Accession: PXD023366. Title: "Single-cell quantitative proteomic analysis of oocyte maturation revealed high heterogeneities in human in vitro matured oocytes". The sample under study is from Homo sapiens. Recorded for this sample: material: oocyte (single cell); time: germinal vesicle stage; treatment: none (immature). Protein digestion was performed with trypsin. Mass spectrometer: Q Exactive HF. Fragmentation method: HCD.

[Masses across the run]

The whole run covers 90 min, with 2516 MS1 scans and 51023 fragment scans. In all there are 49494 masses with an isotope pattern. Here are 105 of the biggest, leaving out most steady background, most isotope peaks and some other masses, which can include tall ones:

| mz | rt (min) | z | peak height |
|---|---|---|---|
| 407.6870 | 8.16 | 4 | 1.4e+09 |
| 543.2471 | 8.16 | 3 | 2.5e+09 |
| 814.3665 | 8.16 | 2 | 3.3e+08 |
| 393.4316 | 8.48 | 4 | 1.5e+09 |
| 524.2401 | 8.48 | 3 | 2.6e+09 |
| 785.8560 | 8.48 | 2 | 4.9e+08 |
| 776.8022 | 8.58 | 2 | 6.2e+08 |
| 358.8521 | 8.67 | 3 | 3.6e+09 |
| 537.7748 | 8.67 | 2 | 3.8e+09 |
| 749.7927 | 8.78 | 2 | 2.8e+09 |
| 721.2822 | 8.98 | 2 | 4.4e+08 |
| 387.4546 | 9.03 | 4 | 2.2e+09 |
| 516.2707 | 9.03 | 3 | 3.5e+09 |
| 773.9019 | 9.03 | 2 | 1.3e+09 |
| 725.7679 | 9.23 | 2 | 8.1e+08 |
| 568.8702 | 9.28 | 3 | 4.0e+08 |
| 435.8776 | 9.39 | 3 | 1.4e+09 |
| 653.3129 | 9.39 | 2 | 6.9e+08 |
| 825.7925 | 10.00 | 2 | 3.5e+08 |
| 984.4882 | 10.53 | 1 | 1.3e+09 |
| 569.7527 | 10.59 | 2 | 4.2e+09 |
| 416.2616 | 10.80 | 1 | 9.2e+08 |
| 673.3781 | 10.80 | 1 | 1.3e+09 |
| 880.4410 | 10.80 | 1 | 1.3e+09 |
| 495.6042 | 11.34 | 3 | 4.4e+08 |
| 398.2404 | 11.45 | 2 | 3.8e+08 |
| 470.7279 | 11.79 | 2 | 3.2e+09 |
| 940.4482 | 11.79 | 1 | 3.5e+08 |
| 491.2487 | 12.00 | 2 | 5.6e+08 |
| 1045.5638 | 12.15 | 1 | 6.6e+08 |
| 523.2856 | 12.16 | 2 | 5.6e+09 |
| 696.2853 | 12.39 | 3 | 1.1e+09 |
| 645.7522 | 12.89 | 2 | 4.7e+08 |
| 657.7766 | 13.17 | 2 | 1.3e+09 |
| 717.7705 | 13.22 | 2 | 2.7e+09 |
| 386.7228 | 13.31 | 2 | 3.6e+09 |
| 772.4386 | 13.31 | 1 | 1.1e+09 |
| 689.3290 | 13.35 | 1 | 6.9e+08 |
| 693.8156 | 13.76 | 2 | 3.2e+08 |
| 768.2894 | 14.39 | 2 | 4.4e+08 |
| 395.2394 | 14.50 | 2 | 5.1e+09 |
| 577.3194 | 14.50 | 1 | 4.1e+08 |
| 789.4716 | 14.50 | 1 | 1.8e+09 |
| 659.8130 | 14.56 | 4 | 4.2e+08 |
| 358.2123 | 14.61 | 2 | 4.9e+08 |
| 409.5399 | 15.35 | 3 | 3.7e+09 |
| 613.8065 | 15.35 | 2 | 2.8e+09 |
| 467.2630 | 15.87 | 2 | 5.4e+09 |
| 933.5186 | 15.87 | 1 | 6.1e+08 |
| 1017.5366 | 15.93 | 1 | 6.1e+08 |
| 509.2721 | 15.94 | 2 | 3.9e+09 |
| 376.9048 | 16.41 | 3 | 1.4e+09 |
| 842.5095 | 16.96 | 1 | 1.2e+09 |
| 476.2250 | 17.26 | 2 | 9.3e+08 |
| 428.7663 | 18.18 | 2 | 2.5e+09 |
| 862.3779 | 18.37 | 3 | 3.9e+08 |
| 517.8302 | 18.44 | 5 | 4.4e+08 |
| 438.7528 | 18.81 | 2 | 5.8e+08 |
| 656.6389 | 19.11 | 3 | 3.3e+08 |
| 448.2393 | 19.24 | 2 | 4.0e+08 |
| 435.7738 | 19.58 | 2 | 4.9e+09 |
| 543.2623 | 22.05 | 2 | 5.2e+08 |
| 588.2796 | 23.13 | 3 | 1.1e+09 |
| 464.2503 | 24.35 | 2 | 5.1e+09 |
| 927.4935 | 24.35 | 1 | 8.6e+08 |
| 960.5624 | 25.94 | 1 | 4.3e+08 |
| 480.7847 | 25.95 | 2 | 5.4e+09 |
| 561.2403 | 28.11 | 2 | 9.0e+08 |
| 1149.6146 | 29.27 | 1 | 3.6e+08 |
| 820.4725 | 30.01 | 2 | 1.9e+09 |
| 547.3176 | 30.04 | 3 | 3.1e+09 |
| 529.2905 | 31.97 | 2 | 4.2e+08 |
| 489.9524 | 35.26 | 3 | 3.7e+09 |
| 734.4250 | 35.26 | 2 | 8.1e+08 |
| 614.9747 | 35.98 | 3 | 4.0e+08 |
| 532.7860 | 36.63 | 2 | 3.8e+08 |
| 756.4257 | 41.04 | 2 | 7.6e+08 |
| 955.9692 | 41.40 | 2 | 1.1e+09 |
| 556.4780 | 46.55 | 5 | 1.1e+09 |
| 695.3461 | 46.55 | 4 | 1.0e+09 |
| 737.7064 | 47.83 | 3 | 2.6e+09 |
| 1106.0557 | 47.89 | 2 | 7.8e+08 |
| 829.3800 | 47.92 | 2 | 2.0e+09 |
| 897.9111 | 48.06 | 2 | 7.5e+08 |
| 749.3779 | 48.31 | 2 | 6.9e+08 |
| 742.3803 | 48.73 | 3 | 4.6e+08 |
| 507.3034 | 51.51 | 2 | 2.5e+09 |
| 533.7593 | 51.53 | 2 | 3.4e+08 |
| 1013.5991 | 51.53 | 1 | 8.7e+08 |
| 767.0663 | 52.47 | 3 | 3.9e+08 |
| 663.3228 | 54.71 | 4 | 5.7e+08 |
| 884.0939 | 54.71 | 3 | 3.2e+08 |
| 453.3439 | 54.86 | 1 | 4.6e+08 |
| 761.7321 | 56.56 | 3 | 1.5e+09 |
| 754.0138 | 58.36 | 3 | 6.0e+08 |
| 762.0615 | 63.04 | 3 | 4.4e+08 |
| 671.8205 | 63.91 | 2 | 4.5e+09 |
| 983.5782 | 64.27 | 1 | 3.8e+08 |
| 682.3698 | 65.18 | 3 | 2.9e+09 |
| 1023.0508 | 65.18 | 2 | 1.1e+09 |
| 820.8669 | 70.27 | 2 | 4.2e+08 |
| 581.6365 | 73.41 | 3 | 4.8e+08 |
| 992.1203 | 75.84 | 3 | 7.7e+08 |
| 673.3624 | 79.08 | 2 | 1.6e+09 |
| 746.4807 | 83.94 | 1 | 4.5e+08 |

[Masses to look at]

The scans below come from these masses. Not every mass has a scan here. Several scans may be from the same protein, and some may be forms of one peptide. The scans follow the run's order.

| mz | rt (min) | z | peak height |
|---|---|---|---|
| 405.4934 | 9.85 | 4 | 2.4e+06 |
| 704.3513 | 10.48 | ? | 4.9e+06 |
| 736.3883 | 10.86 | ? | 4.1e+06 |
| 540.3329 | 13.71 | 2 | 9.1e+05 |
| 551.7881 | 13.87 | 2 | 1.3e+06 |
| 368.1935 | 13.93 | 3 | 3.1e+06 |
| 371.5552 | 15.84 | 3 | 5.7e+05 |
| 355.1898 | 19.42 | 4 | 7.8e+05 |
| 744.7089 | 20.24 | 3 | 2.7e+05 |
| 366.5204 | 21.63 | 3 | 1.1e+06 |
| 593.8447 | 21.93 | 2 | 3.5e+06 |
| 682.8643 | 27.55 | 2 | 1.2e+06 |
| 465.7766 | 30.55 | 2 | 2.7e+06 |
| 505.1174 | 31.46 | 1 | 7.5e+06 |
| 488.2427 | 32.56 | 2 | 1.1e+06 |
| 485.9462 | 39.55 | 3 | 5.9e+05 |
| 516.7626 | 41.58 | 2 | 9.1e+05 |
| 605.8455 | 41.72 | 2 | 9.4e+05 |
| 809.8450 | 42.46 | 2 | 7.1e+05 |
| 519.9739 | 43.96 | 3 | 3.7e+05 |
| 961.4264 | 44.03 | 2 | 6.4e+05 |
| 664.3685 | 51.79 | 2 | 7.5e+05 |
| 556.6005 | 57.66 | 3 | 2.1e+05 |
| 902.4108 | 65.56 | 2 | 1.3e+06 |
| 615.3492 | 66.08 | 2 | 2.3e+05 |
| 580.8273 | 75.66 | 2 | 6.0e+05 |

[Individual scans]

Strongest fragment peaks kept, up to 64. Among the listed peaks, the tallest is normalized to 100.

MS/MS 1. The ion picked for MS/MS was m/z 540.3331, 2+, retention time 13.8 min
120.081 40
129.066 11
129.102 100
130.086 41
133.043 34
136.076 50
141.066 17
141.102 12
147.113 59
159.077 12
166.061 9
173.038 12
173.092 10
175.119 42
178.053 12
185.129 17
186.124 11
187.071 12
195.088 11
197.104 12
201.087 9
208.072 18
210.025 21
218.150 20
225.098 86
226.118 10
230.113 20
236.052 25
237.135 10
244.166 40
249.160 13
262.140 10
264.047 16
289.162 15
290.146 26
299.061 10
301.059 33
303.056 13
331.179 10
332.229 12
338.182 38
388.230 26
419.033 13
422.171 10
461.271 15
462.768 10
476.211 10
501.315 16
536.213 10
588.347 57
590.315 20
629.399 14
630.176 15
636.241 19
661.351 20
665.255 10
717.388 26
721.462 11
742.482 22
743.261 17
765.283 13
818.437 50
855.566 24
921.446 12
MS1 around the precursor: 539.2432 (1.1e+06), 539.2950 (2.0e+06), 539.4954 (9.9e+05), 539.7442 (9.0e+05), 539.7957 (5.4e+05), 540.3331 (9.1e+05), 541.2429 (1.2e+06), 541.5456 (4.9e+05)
Top hit: SHLIIAQVAK
Reliability: confident
Peak labels: 129.10 = y1-H2O | 225.10 = b2 | 147.11 = y1 | 130.09 = y1-NH3 | 338.18 = b3 | 855.57 = y8 | 742.48 = y7 | 218.15 = y2 | 629.40 = y6 | 197.10 = a2

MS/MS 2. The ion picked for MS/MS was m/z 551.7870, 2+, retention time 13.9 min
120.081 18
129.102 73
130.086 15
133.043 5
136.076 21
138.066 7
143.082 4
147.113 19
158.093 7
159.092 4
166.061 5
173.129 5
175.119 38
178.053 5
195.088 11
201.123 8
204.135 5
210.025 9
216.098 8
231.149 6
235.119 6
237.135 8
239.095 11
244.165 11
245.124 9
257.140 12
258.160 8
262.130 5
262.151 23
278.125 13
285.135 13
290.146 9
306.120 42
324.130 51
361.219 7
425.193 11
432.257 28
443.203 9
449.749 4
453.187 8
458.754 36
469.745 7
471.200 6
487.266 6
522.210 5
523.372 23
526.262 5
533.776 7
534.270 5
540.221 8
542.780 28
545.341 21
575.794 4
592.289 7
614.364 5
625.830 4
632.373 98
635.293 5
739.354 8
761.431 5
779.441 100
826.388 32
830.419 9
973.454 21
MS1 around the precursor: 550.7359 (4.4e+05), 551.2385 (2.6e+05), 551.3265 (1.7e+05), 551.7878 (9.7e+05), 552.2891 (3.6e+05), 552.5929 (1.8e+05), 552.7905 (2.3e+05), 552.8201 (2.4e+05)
Top hit: EGHFSIAVSR
Reliability: confident
Peak labels: 779.44 = y7 | 632.37 = y6 | 324.13 = b3 | 306.12 = b3-H2O | 175.12 = y1 | 458.75 = y8²⁺ | 432.26 = y4 | 542.78 = precursor-H2O²⁺ | 262.15 = y2 | 545.34 = y5 | 120.08 = F immonium | 285.14 = int. HF | 257.14 = int. HF-CO | 195.09 = int. GH | 245.12 = y2-NH3 | 443.20 = a4 | 540.22 = b5-H2O | 201.12 = int. SI | 453.19 = b4-H2O | 361.22 = y3 | 158.09 = y1-NH3 | 487.27 = y9²⁺ | 471.20 = b4 | 761.43 = y7-H2O | 173.13 = int. SI-CO | 614.36 = y6-H2O | 449.75 = y8-H2O²⁺

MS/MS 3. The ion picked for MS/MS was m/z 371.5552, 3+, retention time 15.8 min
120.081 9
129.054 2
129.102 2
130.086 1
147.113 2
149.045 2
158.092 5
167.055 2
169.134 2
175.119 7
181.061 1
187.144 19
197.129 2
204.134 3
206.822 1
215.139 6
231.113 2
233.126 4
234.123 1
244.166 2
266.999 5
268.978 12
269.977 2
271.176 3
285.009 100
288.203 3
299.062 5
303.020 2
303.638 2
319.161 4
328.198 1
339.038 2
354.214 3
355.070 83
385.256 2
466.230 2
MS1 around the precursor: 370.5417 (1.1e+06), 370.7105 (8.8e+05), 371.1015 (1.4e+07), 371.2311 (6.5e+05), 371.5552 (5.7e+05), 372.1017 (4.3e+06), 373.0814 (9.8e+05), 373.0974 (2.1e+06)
Top hit: EQIISVGPIR picked at isotope +1
Reliability: tentative
Competing matches: AIETRLPSPK picked at isotope +1 - doubtful
Peak labels, assuming the first: 175.12 = y1 | 158.09 = y1-NH3 | 288.20 = y2 | 271.18 = y5²⁺ | 385.26 = y3

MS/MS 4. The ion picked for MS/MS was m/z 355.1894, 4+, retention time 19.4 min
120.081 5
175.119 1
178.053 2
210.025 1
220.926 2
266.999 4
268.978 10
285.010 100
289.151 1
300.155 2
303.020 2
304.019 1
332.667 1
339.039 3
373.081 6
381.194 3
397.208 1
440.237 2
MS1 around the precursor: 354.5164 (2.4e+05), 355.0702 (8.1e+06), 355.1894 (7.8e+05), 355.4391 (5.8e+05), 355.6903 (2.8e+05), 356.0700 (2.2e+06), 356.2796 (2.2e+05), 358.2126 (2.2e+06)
Top hit: ALDLPFPSHHQR
Reliability: fairly confident
Peak labels: 120.08 = F immonium | 381.19 = y6²⁺ | 300.16 = b3 | 440.24 = y3 | 289.15 = y4²⁺ | 332.67 = y5²⁺ | 175.12 = y1

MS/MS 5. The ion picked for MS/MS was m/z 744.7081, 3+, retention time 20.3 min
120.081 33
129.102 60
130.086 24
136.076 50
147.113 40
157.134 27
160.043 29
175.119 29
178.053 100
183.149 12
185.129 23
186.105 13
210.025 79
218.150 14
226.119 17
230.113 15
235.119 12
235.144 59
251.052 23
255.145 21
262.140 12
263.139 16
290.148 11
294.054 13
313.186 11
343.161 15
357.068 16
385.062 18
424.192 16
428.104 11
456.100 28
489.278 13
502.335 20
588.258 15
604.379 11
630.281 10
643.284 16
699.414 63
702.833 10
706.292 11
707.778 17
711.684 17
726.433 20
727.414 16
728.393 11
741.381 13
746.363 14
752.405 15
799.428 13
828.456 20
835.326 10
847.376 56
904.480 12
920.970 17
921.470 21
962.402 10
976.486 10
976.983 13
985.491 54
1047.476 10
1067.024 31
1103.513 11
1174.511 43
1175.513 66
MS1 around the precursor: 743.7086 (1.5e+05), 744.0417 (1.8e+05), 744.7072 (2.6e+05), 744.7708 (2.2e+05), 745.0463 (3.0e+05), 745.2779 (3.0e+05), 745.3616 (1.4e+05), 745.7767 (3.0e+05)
Top hit: VYEQDRPLKC[Carbamidomethyl]DEPILSNR
Reliability: confident
Peak labels: 699.41 = y6 | 235.14 = a2 | 985.49 = y16²⁺ | 136.08 = Y immonium | 1067.02 = y17²⁺ | 175.12 = y1 | 921.47 = y15²⁺ isotope | 828.46 = y7 | 920.97 = y15²⁺ | 711.68 = y17³⁺ | 263.14 = b2 | 799.43 = y13²⁺ | 976.98 = y16-NH3²⁺ | 489.28 = y4 | 1103.51 = y9 | 976.49 = y16-H2O²⁺ | 702.83 = b11²⁺

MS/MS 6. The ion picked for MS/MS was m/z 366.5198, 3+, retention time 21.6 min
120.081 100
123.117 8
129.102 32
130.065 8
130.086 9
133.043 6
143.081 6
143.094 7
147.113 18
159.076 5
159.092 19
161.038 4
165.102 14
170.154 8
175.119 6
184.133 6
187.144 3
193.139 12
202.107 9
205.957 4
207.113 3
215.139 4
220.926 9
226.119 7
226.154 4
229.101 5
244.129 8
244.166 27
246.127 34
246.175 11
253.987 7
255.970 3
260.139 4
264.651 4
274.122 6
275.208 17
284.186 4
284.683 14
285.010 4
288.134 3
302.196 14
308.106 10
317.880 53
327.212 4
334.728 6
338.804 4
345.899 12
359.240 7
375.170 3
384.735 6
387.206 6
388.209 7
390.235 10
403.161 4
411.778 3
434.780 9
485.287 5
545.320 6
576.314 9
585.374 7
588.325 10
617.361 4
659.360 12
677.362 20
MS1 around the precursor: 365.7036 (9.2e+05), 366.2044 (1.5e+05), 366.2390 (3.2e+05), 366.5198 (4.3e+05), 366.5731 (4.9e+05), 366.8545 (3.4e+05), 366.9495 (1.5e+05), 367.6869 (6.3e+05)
Top hit: FC[Carbamidomethyl]ITWDKK
Reliability: confident
Peak labels: 120.08 = F immonium | 129.10 = y1-H2O | 677.36 = y5 | 159.09 = W immonium | 147.11 = y1 | 275.21 = y2 | 390.24 = y3 | 308.11 = b2 | 130.09 = y1-NH3 | 576.31 = y4 | 133.04 = C(cam) immonium | 403.16 = int. TWD | 375.17 = int. C[Carbamidomethyl]IT

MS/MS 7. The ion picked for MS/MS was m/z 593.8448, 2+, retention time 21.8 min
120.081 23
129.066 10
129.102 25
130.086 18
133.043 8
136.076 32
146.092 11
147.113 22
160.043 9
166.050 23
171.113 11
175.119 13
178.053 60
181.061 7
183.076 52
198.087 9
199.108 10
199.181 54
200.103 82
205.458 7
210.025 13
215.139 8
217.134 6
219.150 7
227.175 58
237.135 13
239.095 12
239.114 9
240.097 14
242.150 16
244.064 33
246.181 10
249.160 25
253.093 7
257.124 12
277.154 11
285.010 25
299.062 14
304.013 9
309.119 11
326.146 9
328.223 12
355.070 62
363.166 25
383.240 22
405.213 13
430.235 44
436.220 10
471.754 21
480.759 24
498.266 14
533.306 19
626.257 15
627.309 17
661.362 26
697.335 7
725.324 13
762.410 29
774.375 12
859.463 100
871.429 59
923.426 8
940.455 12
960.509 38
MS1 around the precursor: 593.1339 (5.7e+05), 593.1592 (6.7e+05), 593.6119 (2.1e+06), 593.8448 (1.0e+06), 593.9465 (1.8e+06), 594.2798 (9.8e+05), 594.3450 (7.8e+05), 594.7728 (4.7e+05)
Top hit: LLTPTQSSLAR
Reliability: confident
Peak labels: 859.46 = y8 | 227.18 = b2 | 199.18 = a2 | 430.24 = y8²⁺ | 960.51 = y9 | 762.41 = y7 | 661.36 = y6 | 480.76 = y9²⁺ | 471.75 = y9-H2O²⁺ | 533.31 = y5 | 175.12 = y1 | 328.22 = b3

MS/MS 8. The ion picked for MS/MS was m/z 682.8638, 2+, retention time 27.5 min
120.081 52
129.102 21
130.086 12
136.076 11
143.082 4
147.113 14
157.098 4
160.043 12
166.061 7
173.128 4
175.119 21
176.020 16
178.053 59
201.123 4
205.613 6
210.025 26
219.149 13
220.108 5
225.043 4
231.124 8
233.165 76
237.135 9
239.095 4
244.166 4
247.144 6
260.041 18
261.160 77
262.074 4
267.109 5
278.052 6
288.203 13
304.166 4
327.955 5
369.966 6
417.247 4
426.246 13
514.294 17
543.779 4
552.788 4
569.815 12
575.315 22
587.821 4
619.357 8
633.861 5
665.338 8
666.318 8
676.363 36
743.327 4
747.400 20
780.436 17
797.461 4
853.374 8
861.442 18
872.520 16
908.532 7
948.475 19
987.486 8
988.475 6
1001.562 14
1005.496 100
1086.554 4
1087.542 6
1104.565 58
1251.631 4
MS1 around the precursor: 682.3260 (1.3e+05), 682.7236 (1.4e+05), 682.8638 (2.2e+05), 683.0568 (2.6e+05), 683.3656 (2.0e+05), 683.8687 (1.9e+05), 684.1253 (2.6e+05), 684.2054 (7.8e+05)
Top hit: IFVGSNATGTELR
Reliability: confident
Peak labels: 1005.50 = y10 | 261.16 = b2 | 233.17 = a2 | 1104.57 = y11 | 120.08 = F immonium | 676.36 = y6 | 575.32 = y5 | 129.10 = int. VG-CO | 175.12 = y1 | 747.40 = y7 | 948.48 = b10 | 861.44 = y8 | 288.20 = y2 | 219.15 = int. FV-CO | 987.49 = y10-H2O | 988.48 = y10-NH3 | 247.14 = int. FV | 1087.54 = y11-NH3 | 543.78 = y11-H2O²⁺ | 417.25 = b4 | 1251.63 = y12 | 1086.55 = y11-H2O | 157.10 = int. VG | 304.17 = int. FVG | 552.79 = y11²⁺

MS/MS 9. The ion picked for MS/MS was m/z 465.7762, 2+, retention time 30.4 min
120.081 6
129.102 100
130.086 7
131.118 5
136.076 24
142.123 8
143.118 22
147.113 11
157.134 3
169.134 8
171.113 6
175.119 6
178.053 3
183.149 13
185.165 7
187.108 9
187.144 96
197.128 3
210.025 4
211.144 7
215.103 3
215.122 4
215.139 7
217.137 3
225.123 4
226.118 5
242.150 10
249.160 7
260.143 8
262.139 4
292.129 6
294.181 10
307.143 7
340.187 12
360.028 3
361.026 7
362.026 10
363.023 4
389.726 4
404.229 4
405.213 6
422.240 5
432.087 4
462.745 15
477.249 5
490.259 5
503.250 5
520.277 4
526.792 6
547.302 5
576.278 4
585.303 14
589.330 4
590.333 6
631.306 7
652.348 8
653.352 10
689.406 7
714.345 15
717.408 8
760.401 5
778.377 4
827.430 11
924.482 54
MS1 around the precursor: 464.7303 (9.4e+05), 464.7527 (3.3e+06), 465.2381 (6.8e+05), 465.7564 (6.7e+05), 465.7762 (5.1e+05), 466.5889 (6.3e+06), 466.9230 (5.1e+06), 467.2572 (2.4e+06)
Top hit: LQVLGLC[Carbamidomethyl]K
Reliability: fairly confident
Peak labels: 129.10 = y1-H2O | 147.11 = y1 | 242.15 = b2 | 130.09 = y1-NH3 | 689.41 = y6 | 307.14 = y2 | 590.33 = y5 | 477.25 = y4 | 225.12 = b2-NH3
Likely also present: TIMKPLEYQFK, charge 3, m/z 466.59; its peaks: 215.14 = b2 | 294.18 = y2 | 422.24 = y3 | 585.30 = y4 | 714.35 = y5 | 827.43 = y6 | 924.48 = y7

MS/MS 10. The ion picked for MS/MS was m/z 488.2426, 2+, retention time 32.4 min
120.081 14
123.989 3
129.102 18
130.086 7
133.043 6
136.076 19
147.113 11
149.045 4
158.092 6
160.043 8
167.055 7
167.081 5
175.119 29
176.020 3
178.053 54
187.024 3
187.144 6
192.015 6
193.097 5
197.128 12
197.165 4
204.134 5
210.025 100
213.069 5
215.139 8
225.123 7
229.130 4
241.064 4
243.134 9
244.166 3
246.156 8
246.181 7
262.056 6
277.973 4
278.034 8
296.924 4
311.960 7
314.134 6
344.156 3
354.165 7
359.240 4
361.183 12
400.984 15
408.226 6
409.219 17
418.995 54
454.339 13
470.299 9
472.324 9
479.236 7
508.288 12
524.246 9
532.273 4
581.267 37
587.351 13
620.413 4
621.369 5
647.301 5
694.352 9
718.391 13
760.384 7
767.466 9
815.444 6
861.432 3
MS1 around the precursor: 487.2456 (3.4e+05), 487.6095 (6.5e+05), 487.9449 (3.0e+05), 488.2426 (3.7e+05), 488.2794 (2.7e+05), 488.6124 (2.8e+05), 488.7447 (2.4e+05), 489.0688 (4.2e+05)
Top hit: C[Carbamidomethyl]PMDLLAR
Reliability: confident
Peak labels: 175.12 = y1 | 718.39 = y6 | 587.35 = y5 | 472.32 = y4 | 246.16 = y2 | 479.24 = precursor-H2O²⁺ | 815.44 = y7 | 133.04 = a1 | 408.23 = y7²⁺ | 158.09 = y1-NH3 | 359.24 = y3 | 229.13 = y2-NH3
Likely also present: KLVIPSELGYGER, charge 3, m/z 487.61; its peaks: 361.18 = y3 | 454.34 = b4 | 524.25 = y4 | 581.27 = y5 | 694.35 = y6 | 767.47 = b7

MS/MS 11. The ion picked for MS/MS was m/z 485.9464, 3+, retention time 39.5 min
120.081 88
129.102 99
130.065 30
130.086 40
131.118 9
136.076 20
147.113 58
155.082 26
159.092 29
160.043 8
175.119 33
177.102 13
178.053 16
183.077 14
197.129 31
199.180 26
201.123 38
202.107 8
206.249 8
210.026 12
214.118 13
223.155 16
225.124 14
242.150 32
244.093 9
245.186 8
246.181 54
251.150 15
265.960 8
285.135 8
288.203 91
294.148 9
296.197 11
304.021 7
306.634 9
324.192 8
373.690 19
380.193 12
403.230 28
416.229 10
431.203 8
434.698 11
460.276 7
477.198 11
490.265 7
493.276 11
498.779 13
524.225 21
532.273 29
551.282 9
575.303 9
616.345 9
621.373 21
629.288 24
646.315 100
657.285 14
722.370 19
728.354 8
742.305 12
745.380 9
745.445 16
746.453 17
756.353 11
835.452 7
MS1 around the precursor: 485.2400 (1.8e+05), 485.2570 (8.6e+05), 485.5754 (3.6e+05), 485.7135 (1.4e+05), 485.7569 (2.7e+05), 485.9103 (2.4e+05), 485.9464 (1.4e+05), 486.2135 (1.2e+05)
Top hit: KLLEHLFDVDVK
Reliability: confident
Peak labels: 129.10 = y1-H2O | 120.08 = F immonium | 147.11 = y1 | 246.18 = y2 | 130.09 = y1-NH3 | 621.37 = b5 | 722.37 = y6 | 498.78 = b8²⁺ | 380.19 = int. LEH | 493.28 = int. LLEH | 477.20 = int. FDVD | 551.28 = y9²⁺ | 575.30 = y5 | 460.28 = y4 | 835.45 = y7 | 490.27 = b8-NH3²⁺

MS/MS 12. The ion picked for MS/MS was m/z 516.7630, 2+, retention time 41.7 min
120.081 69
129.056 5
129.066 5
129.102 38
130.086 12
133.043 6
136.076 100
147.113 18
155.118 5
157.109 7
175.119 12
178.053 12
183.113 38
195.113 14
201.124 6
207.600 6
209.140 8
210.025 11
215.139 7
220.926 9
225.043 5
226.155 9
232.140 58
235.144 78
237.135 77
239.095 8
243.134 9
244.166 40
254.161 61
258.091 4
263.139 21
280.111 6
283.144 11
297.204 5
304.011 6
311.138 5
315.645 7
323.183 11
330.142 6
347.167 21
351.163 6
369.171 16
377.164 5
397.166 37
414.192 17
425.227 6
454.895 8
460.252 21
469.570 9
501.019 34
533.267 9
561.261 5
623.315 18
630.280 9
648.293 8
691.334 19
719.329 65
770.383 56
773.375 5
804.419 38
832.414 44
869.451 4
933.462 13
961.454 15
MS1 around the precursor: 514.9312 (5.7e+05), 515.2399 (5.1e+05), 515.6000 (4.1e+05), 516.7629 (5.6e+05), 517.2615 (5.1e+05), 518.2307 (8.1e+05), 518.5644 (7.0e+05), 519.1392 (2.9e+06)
Top hit: YVFYLN[Deamidated]GR
Reliability: confident
Peak labels: 136.08 = Y immonium | 235.14 = a2 | 120.08 = F immonium | 232.14 = y2 | 770.38 = y6 | 347.17 = y3 | 460.25 = y4 | 263.14 = b2 | 623.32 = y5 | 175.12 = y1 | 157.11 = y1-H2O | 330.14 = y3-NH3 | 869.45 = y7

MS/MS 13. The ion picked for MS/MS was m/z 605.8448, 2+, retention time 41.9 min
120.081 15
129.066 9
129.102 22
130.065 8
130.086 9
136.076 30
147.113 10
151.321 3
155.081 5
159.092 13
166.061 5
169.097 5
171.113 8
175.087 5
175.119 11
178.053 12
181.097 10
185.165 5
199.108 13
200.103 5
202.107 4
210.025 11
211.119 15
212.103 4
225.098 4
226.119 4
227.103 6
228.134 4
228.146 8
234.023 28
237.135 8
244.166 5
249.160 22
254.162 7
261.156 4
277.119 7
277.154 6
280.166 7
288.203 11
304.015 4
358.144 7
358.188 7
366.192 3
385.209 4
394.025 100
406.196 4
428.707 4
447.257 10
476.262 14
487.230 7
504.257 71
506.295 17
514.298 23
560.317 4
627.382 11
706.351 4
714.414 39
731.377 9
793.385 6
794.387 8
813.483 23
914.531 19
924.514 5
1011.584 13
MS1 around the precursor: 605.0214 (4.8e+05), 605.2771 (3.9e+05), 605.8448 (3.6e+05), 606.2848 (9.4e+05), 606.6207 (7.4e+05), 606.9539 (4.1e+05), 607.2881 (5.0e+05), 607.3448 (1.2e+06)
Top hit: AGAPTVSLPELR
Reliability: confident
Peak labels: 714.41 = y6 | 813.48 = y7 | 514.30 = y4 | 914.53 = y8 | 506.30 = y9²⁺ | 1011.58 = y9 | 175.12 = y1 | 288.20 = y2 | 627.38 = y5 | 129.07 = b2 | 200.10 = b3 | 226.12 = int. GAP | 385.21 = int. PTVS

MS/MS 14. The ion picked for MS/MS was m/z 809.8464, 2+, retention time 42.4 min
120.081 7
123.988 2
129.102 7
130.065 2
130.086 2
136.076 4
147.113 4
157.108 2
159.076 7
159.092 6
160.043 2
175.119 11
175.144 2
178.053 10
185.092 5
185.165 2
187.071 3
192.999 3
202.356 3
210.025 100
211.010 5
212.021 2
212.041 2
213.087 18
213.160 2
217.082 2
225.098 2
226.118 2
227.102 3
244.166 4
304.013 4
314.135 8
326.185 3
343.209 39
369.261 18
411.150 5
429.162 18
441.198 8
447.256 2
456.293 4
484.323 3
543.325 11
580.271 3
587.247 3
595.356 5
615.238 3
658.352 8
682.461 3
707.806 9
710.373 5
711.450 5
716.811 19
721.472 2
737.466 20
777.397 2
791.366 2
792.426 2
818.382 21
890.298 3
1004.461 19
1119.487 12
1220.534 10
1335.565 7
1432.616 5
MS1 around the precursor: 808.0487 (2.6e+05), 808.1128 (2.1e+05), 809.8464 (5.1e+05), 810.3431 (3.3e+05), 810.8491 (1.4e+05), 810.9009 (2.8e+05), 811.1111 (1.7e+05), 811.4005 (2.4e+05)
Top hit: DAPDTDWC[Carbamidomethyl]DSIPAR
Reliability: confident
Peak labels: 343.21 = y3 | 818.38 = y7 | 716.81 = y12²⁺ | 1004.46 = y8 | 429.16 = int. PDTD | 1119.49 = y9 | 543.33 = y5 | 175.12 = y1 | 1220.53 = y10 | 707.81 = y12-H2O²⁺ | 658.35 = y6 | 314.14 = int. PDT | 1335.57 = y11 | 159.08 = a2 | 159.09 = W immonium | 1432.62 = y12 | 456.29 = y4 | 615.24 = int. PDTDW | 326.19 = y3-NH3 | 187.07 = b2 | 157.11 = y1-H2O

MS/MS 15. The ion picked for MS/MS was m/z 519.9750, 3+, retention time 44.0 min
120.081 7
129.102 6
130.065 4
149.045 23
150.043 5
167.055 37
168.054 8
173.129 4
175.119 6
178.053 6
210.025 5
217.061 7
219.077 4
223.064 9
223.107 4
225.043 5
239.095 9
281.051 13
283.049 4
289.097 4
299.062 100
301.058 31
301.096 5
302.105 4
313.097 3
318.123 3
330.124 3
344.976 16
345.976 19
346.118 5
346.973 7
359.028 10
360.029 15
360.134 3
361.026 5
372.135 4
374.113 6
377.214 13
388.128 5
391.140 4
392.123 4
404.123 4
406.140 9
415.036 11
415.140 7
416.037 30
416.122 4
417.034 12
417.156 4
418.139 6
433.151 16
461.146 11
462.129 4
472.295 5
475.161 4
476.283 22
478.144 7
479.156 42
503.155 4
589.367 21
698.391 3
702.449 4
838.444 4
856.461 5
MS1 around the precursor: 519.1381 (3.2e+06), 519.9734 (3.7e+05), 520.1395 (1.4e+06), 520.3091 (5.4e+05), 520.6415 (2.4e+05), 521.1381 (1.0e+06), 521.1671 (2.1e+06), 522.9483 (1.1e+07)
Top hit: KVMLPEASLLVTTR
Reliability: fairly confident
Peak labels: 476.28 = y4 | 589.37 = y5 | 377.21 = y3 | 175.12 = y1 | 472.30 = b4 | 856.46 = b8 | 702.45 = y6 | 838.44 = b8-H2O | 698.39 = b6

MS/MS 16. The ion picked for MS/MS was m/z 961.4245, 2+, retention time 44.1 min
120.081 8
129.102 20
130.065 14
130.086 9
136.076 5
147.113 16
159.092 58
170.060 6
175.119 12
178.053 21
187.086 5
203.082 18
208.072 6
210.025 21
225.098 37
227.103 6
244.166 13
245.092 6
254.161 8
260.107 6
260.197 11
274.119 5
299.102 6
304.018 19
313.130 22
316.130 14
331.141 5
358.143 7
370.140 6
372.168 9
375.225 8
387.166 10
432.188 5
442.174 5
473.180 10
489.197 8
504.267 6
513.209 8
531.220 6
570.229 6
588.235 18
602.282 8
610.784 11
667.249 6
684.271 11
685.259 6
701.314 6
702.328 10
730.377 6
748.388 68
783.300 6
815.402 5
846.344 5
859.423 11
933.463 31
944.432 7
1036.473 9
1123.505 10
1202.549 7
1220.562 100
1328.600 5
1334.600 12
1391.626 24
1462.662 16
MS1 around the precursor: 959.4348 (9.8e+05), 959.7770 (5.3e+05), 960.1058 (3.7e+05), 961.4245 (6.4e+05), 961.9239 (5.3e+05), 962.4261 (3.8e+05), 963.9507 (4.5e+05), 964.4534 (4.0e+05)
Top hit: GSWEAGNPSC[Carbamidomethyl]QPFEDLK
Reliability: confident
Peak labels: 1220.56 = y10 | 748.39 = y6 | 159.09 = W immonium | 1391.63 = y12 | 313.13 = b3-H2O | 129.10 = y1-H2O | 1462.66 = y13 | 147.11 = y1 | 316.13 = int. WE | 1334.60 = y11 | 260.20 = y2 | 859.42 = y7-NH3 | 610.78 = y10²⁺ | 684.27 = b7-H2O | 473.18 = int. PSC[Carbamidomethyl]Q | 1123.51 = y9 | 387.17 = int. WEA | 130.09 = y1-NH3 | 1036.47 = y8 | 489.20 = int. PFED | 513.21 = b5-H2O | 602.28 = int. PFEDL | 375.23 = y3 | 120.08 = F immonium | 1202.55 = y10-H2O | 531.22 = b5 | 730.38 = y6-H2O | 504.27 = y4 | 685.26 = b7-NH3 | 570.23 = b6-H2O | 442.17 = b4-H2O | 331.14 = b3 | 274.12 = int. SW

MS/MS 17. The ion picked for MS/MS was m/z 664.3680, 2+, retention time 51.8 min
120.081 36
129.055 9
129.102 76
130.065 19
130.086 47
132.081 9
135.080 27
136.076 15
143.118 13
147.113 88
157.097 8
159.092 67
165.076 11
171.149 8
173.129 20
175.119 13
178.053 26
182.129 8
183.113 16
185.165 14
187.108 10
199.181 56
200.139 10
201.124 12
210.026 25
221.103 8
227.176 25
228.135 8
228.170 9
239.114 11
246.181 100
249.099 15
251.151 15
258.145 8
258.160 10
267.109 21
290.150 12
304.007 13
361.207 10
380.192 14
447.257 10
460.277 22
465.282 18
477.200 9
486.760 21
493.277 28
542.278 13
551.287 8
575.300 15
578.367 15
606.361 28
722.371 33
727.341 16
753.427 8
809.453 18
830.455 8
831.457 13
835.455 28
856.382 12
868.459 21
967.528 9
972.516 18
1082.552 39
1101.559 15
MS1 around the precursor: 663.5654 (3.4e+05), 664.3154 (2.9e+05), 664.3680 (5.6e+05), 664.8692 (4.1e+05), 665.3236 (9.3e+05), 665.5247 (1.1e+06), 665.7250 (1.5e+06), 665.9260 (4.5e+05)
Compared with scan 11, the neutral mass is about 128.10 Da lighter. Recurring here: that scan's y1, y2, y4, y5, y6, y7 and y9²⁺. Moved by the same mass: scan 11's b5 to 493.28 (b4 here).
Top hit: LLEHLFDVDVK
Reliability: confident
Peak labels: 246.18 = y2 | 147.11 = y1 | 129.10 = y1-H2O | 199.18 = a2 | 130.09 = y1-NH3 | 1082.55 = b9 | 120.08 = F immonium | 722.37 = y6 | 493.28 = b4 | 606.36 = b5 | 835.46 = y7 | 227.18 = b2 | 460.28 = y4 | 868.46 = b7 | 267.11 = int. EH | 486.76 = y8²⁺ | 465.28 = a4 | 972.52 = y8 | 249.10 = int. EH-H2O | 1101.56 = y9 | 578.37 = a5 | 575.30 = y5 | 251.15 = int. HL | 380.19 = int. LEH | 542.28 = y9-H2O²⁺ | 239.11 = int. EH-CO | 361.21 = y3 | 228.17 = y2-H2O | 967.53 = b8 | 477.20 = int. FDVD | 753.43 = b6 | 551.29 = y9²⁺

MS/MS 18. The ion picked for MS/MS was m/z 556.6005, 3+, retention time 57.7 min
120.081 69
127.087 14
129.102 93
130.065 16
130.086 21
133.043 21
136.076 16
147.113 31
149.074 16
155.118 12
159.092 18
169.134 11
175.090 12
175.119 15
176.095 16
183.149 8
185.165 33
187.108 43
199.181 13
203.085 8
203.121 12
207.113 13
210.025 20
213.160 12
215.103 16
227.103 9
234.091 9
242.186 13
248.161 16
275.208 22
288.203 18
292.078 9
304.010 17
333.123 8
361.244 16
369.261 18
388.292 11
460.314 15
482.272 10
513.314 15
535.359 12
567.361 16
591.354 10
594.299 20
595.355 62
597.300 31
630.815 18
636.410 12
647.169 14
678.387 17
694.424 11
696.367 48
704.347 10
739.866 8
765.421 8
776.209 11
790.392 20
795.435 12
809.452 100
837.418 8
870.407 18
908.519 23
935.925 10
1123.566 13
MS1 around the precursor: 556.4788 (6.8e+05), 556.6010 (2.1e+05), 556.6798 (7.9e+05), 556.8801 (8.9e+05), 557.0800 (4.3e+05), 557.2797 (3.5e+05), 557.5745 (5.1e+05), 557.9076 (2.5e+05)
Top hit: AMLDWAEGSLYQQR
Reliability: tentative
Peak labels: 594.30 = y4 | 159.09 = W immonium | 136.08 = Y immonium | 175.12 = y1 | 175.09 = a2 | 203.09 = b2
Likely also present: LVRPEVDVMC[Carbamidomethyl]TAFHDNEETFLKK, charge 5, m/z 556.48; its peaks: 147.11 = y1 | 213.16 = b2 | 275.21 = y2 | 369.26 = b3 | 388.29 = y3 | 535.36 = y4 | 595.36 = b5 | 636.41 = y5 | 694.42 = b6 | 809.45 = b7 | 908.52 = b8 | 1123.57 = y9

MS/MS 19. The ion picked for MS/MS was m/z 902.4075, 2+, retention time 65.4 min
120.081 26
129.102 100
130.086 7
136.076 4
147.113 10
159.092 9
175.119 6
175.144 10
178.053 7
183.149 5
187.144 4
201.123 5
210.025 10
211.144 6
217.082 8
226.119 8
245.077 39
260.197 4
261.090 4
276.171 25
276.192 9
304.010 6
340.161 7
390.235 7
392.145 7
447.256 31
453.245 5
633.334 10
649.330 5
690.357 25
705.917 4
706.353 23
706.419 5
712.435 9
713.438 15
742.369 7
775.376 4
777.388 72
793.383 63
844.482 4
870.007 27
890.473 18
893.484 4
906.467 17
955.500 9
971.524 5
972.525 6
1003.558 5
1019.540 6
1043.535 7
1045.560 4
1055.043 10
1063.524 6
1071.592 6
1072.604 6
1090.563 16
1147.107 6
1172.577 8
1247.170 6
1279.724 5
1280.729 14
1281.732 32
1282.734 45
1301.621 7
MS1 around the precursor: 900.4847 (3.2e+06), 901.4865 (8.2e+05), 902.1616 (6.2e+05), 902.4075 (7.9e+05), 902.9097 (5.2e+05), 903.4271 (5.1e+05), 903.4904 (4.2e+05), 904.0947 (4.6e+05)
Top hit: MEGNAEESTLFCFAVR
Reliability: fairly confident
Peak labels: 120.08 = F immonium | 1172.58 = y10 | 1301.62 = y11 | 742.37 = y6 | 1043.54 = y9 | 175.12 = y1 | 261.09 = b2

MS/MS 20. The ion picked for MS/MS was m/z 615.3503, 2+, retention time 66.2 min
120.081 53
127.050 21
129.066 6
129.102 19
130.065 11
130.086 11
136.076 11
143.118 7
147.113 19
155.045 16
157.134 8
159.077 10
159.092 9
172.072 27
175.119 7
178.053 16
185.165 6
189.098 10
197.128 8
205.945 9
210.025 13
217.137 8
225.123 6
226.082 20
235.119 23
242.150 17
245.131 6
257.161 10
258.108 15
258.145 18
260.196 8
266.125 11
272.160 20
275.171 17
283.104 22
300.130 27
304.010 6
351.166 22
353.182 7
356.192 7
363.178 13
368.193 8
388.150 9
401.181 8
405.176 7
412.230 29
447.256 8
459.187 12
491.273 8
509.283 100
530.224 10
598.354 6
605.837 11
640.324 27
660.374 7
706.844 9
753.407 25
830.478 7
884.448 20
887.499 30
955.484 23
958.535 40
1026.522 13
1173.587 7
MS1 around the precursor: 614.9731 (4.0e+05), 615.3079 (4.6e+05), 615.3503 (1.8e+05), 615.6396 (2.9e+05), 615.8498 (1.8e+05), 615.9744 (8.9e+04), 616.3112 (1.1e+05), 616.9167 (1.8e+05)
Top hit: TGIAGGLWDVLK
Reliability: confident
Peak labels: 958.54 = y9 | 887.50 = y8 | 272.16 = b3 | 129.10 = y1-H2O | 147.11 = y1 | 130.09 = y1-NH3 | 159.08 = b2 | 159.09 = W immonium | 260.20 = y2 | 830.48 = y7 | 660.37 = y5

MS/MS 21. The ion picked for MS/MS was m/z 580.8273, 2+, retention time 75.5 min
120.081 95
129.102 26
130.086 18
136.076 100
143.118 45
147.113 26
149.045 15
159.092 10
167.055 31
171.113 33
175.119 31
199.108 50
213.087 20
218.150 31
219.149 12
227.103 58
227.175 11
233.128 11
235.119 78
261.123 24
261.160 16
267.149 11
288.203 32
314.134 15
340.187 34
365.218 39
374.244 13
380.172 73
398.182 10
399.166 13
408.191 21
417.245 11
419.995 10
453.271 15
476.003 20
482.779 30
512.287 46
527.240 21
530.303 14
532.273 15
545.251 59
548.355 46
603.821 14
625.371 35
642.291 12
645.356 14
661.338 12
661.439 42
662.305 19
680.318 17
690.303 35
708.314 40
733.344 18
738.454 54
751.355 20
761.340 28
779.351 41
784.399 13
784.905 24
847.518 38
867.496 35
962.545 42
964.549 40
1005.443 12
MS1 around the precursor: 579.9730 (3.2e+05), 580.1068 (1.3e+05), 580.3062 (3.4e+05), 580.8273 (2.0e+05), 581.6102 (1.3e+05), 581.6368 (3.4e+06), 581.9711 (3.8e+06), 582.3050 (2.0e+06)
Top hit: TPDWIFLLR
Reliability: confident
Peak labels: 120.08 = F immonium | 199.11 = b2 | 548.36 = y4 | 661.44 = y5 | 962.55 = y7 | 847.52 = y6 | 171.11 = a2 | 288.20 = y2 | 175.12 = y1 | 314.13 = b3 | 530.30 = y8²⁺ | 374.24 = int. IFL | 399.17 = int. PDW | 159.09 = W immonium

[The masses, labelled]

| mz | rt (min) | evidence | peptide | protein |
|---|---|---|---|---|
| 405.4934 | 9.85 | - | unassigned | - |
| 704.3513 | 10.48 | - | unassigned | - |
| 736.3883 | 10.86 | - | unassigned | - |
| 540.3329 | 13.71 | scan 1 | SHLIIAQVAK | BTD |
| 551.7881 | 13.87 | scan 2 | EGHFSIAVSR | ZP4 |
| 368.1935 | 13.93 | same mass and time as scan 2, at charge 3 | EGHFSIAVSR | ZP4 |
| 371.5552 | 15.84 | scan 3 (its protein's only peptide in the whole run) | EQIISVGPIR picked at isotope +1 (only a guess) | TECTA, if the peptide is right (rests on one peptide) |
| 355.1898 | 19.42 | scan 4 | ALDLPFPSHHQR | ZP4 |
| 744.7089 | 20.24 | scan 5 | VYEQDRPLKC[Carbamidomethyl]DEPILSNR | PEBP1 |
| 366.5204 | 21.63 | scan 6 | FC[Carbamidomethyl]ITWDKK | NLRP14 |
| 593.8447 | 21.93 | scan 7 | LLTPTQSSLAR | MAP7D2 |
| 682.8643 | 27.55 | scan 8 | IFVGSNATGTELR | SYT2 |
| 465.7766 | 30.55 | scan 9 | LQVLGLC[Carbamidomethyl]K | NLRP14 |
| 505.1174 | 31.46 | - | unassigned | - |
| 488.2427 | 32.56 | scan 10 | C[Carbamidomethyl]PMDLLAR | ZP4 |
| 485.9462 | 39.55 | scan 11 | KLLEHLFDVDVK | NLRP14 |
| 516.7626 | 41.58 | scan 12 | YVFYLN[Deamidated]GR | NLRP14 |
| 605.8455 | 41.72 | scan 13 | AGAPTVSLPELR | TSTD1 |
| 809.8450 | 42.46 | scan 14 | DAPDTDWC[Carbamidomethyl]DSIPAR | ZP4 |
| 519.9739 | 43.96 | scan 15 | KVMLPEASLLVTTR | NLRP14 |
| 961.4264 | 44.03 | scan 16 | GSWEAGNPSC[Carbamidomethyl]QPFEDLK | NLRP14 |
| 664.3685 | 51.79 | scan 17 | LLEHLFDVDVK | NLRP14 |
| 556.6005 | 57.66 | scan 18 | AMLDWAEGSLYQQR (uncertain) | NLRP14, if the peptide is right |
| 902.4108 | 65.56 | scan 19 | MEGNAEESTLFCFAVR | CLTC |
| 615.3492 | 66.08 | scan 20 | TGIAGGLWDVLK | MRC1 |
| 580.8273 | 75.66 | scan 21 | TPDWIFLLR | CLTC (or a close relative) |

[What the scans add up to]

- Scans 2, 4, 10 and 14: 4 peptides of Zona pellucida sperm-binding protein 4 (ZP4, Q12836). These scans cover residues 128-149, 192-201 and 405-416 of its 540 residues.
- Scans 6, 9, 11, 12, 15, 16 and 17: 7 peptides of NACHT, LRR and PYD domains-containing protein 14 (NLRP14, Q86W24). These scans cover residues 134-141, 160-171, 212-219, 295-308, 496-512 and 1045-1052 of its 1093 residues. Scan 18 may belong here too.
- Scans 19 and 21: 2 peptides of Clathrin heavy chain 1 (CLTC, Q00610). These scans cover residues 206-221 and 511-519 of its 1675 residues. 1 of the peptides could also come from a close relative.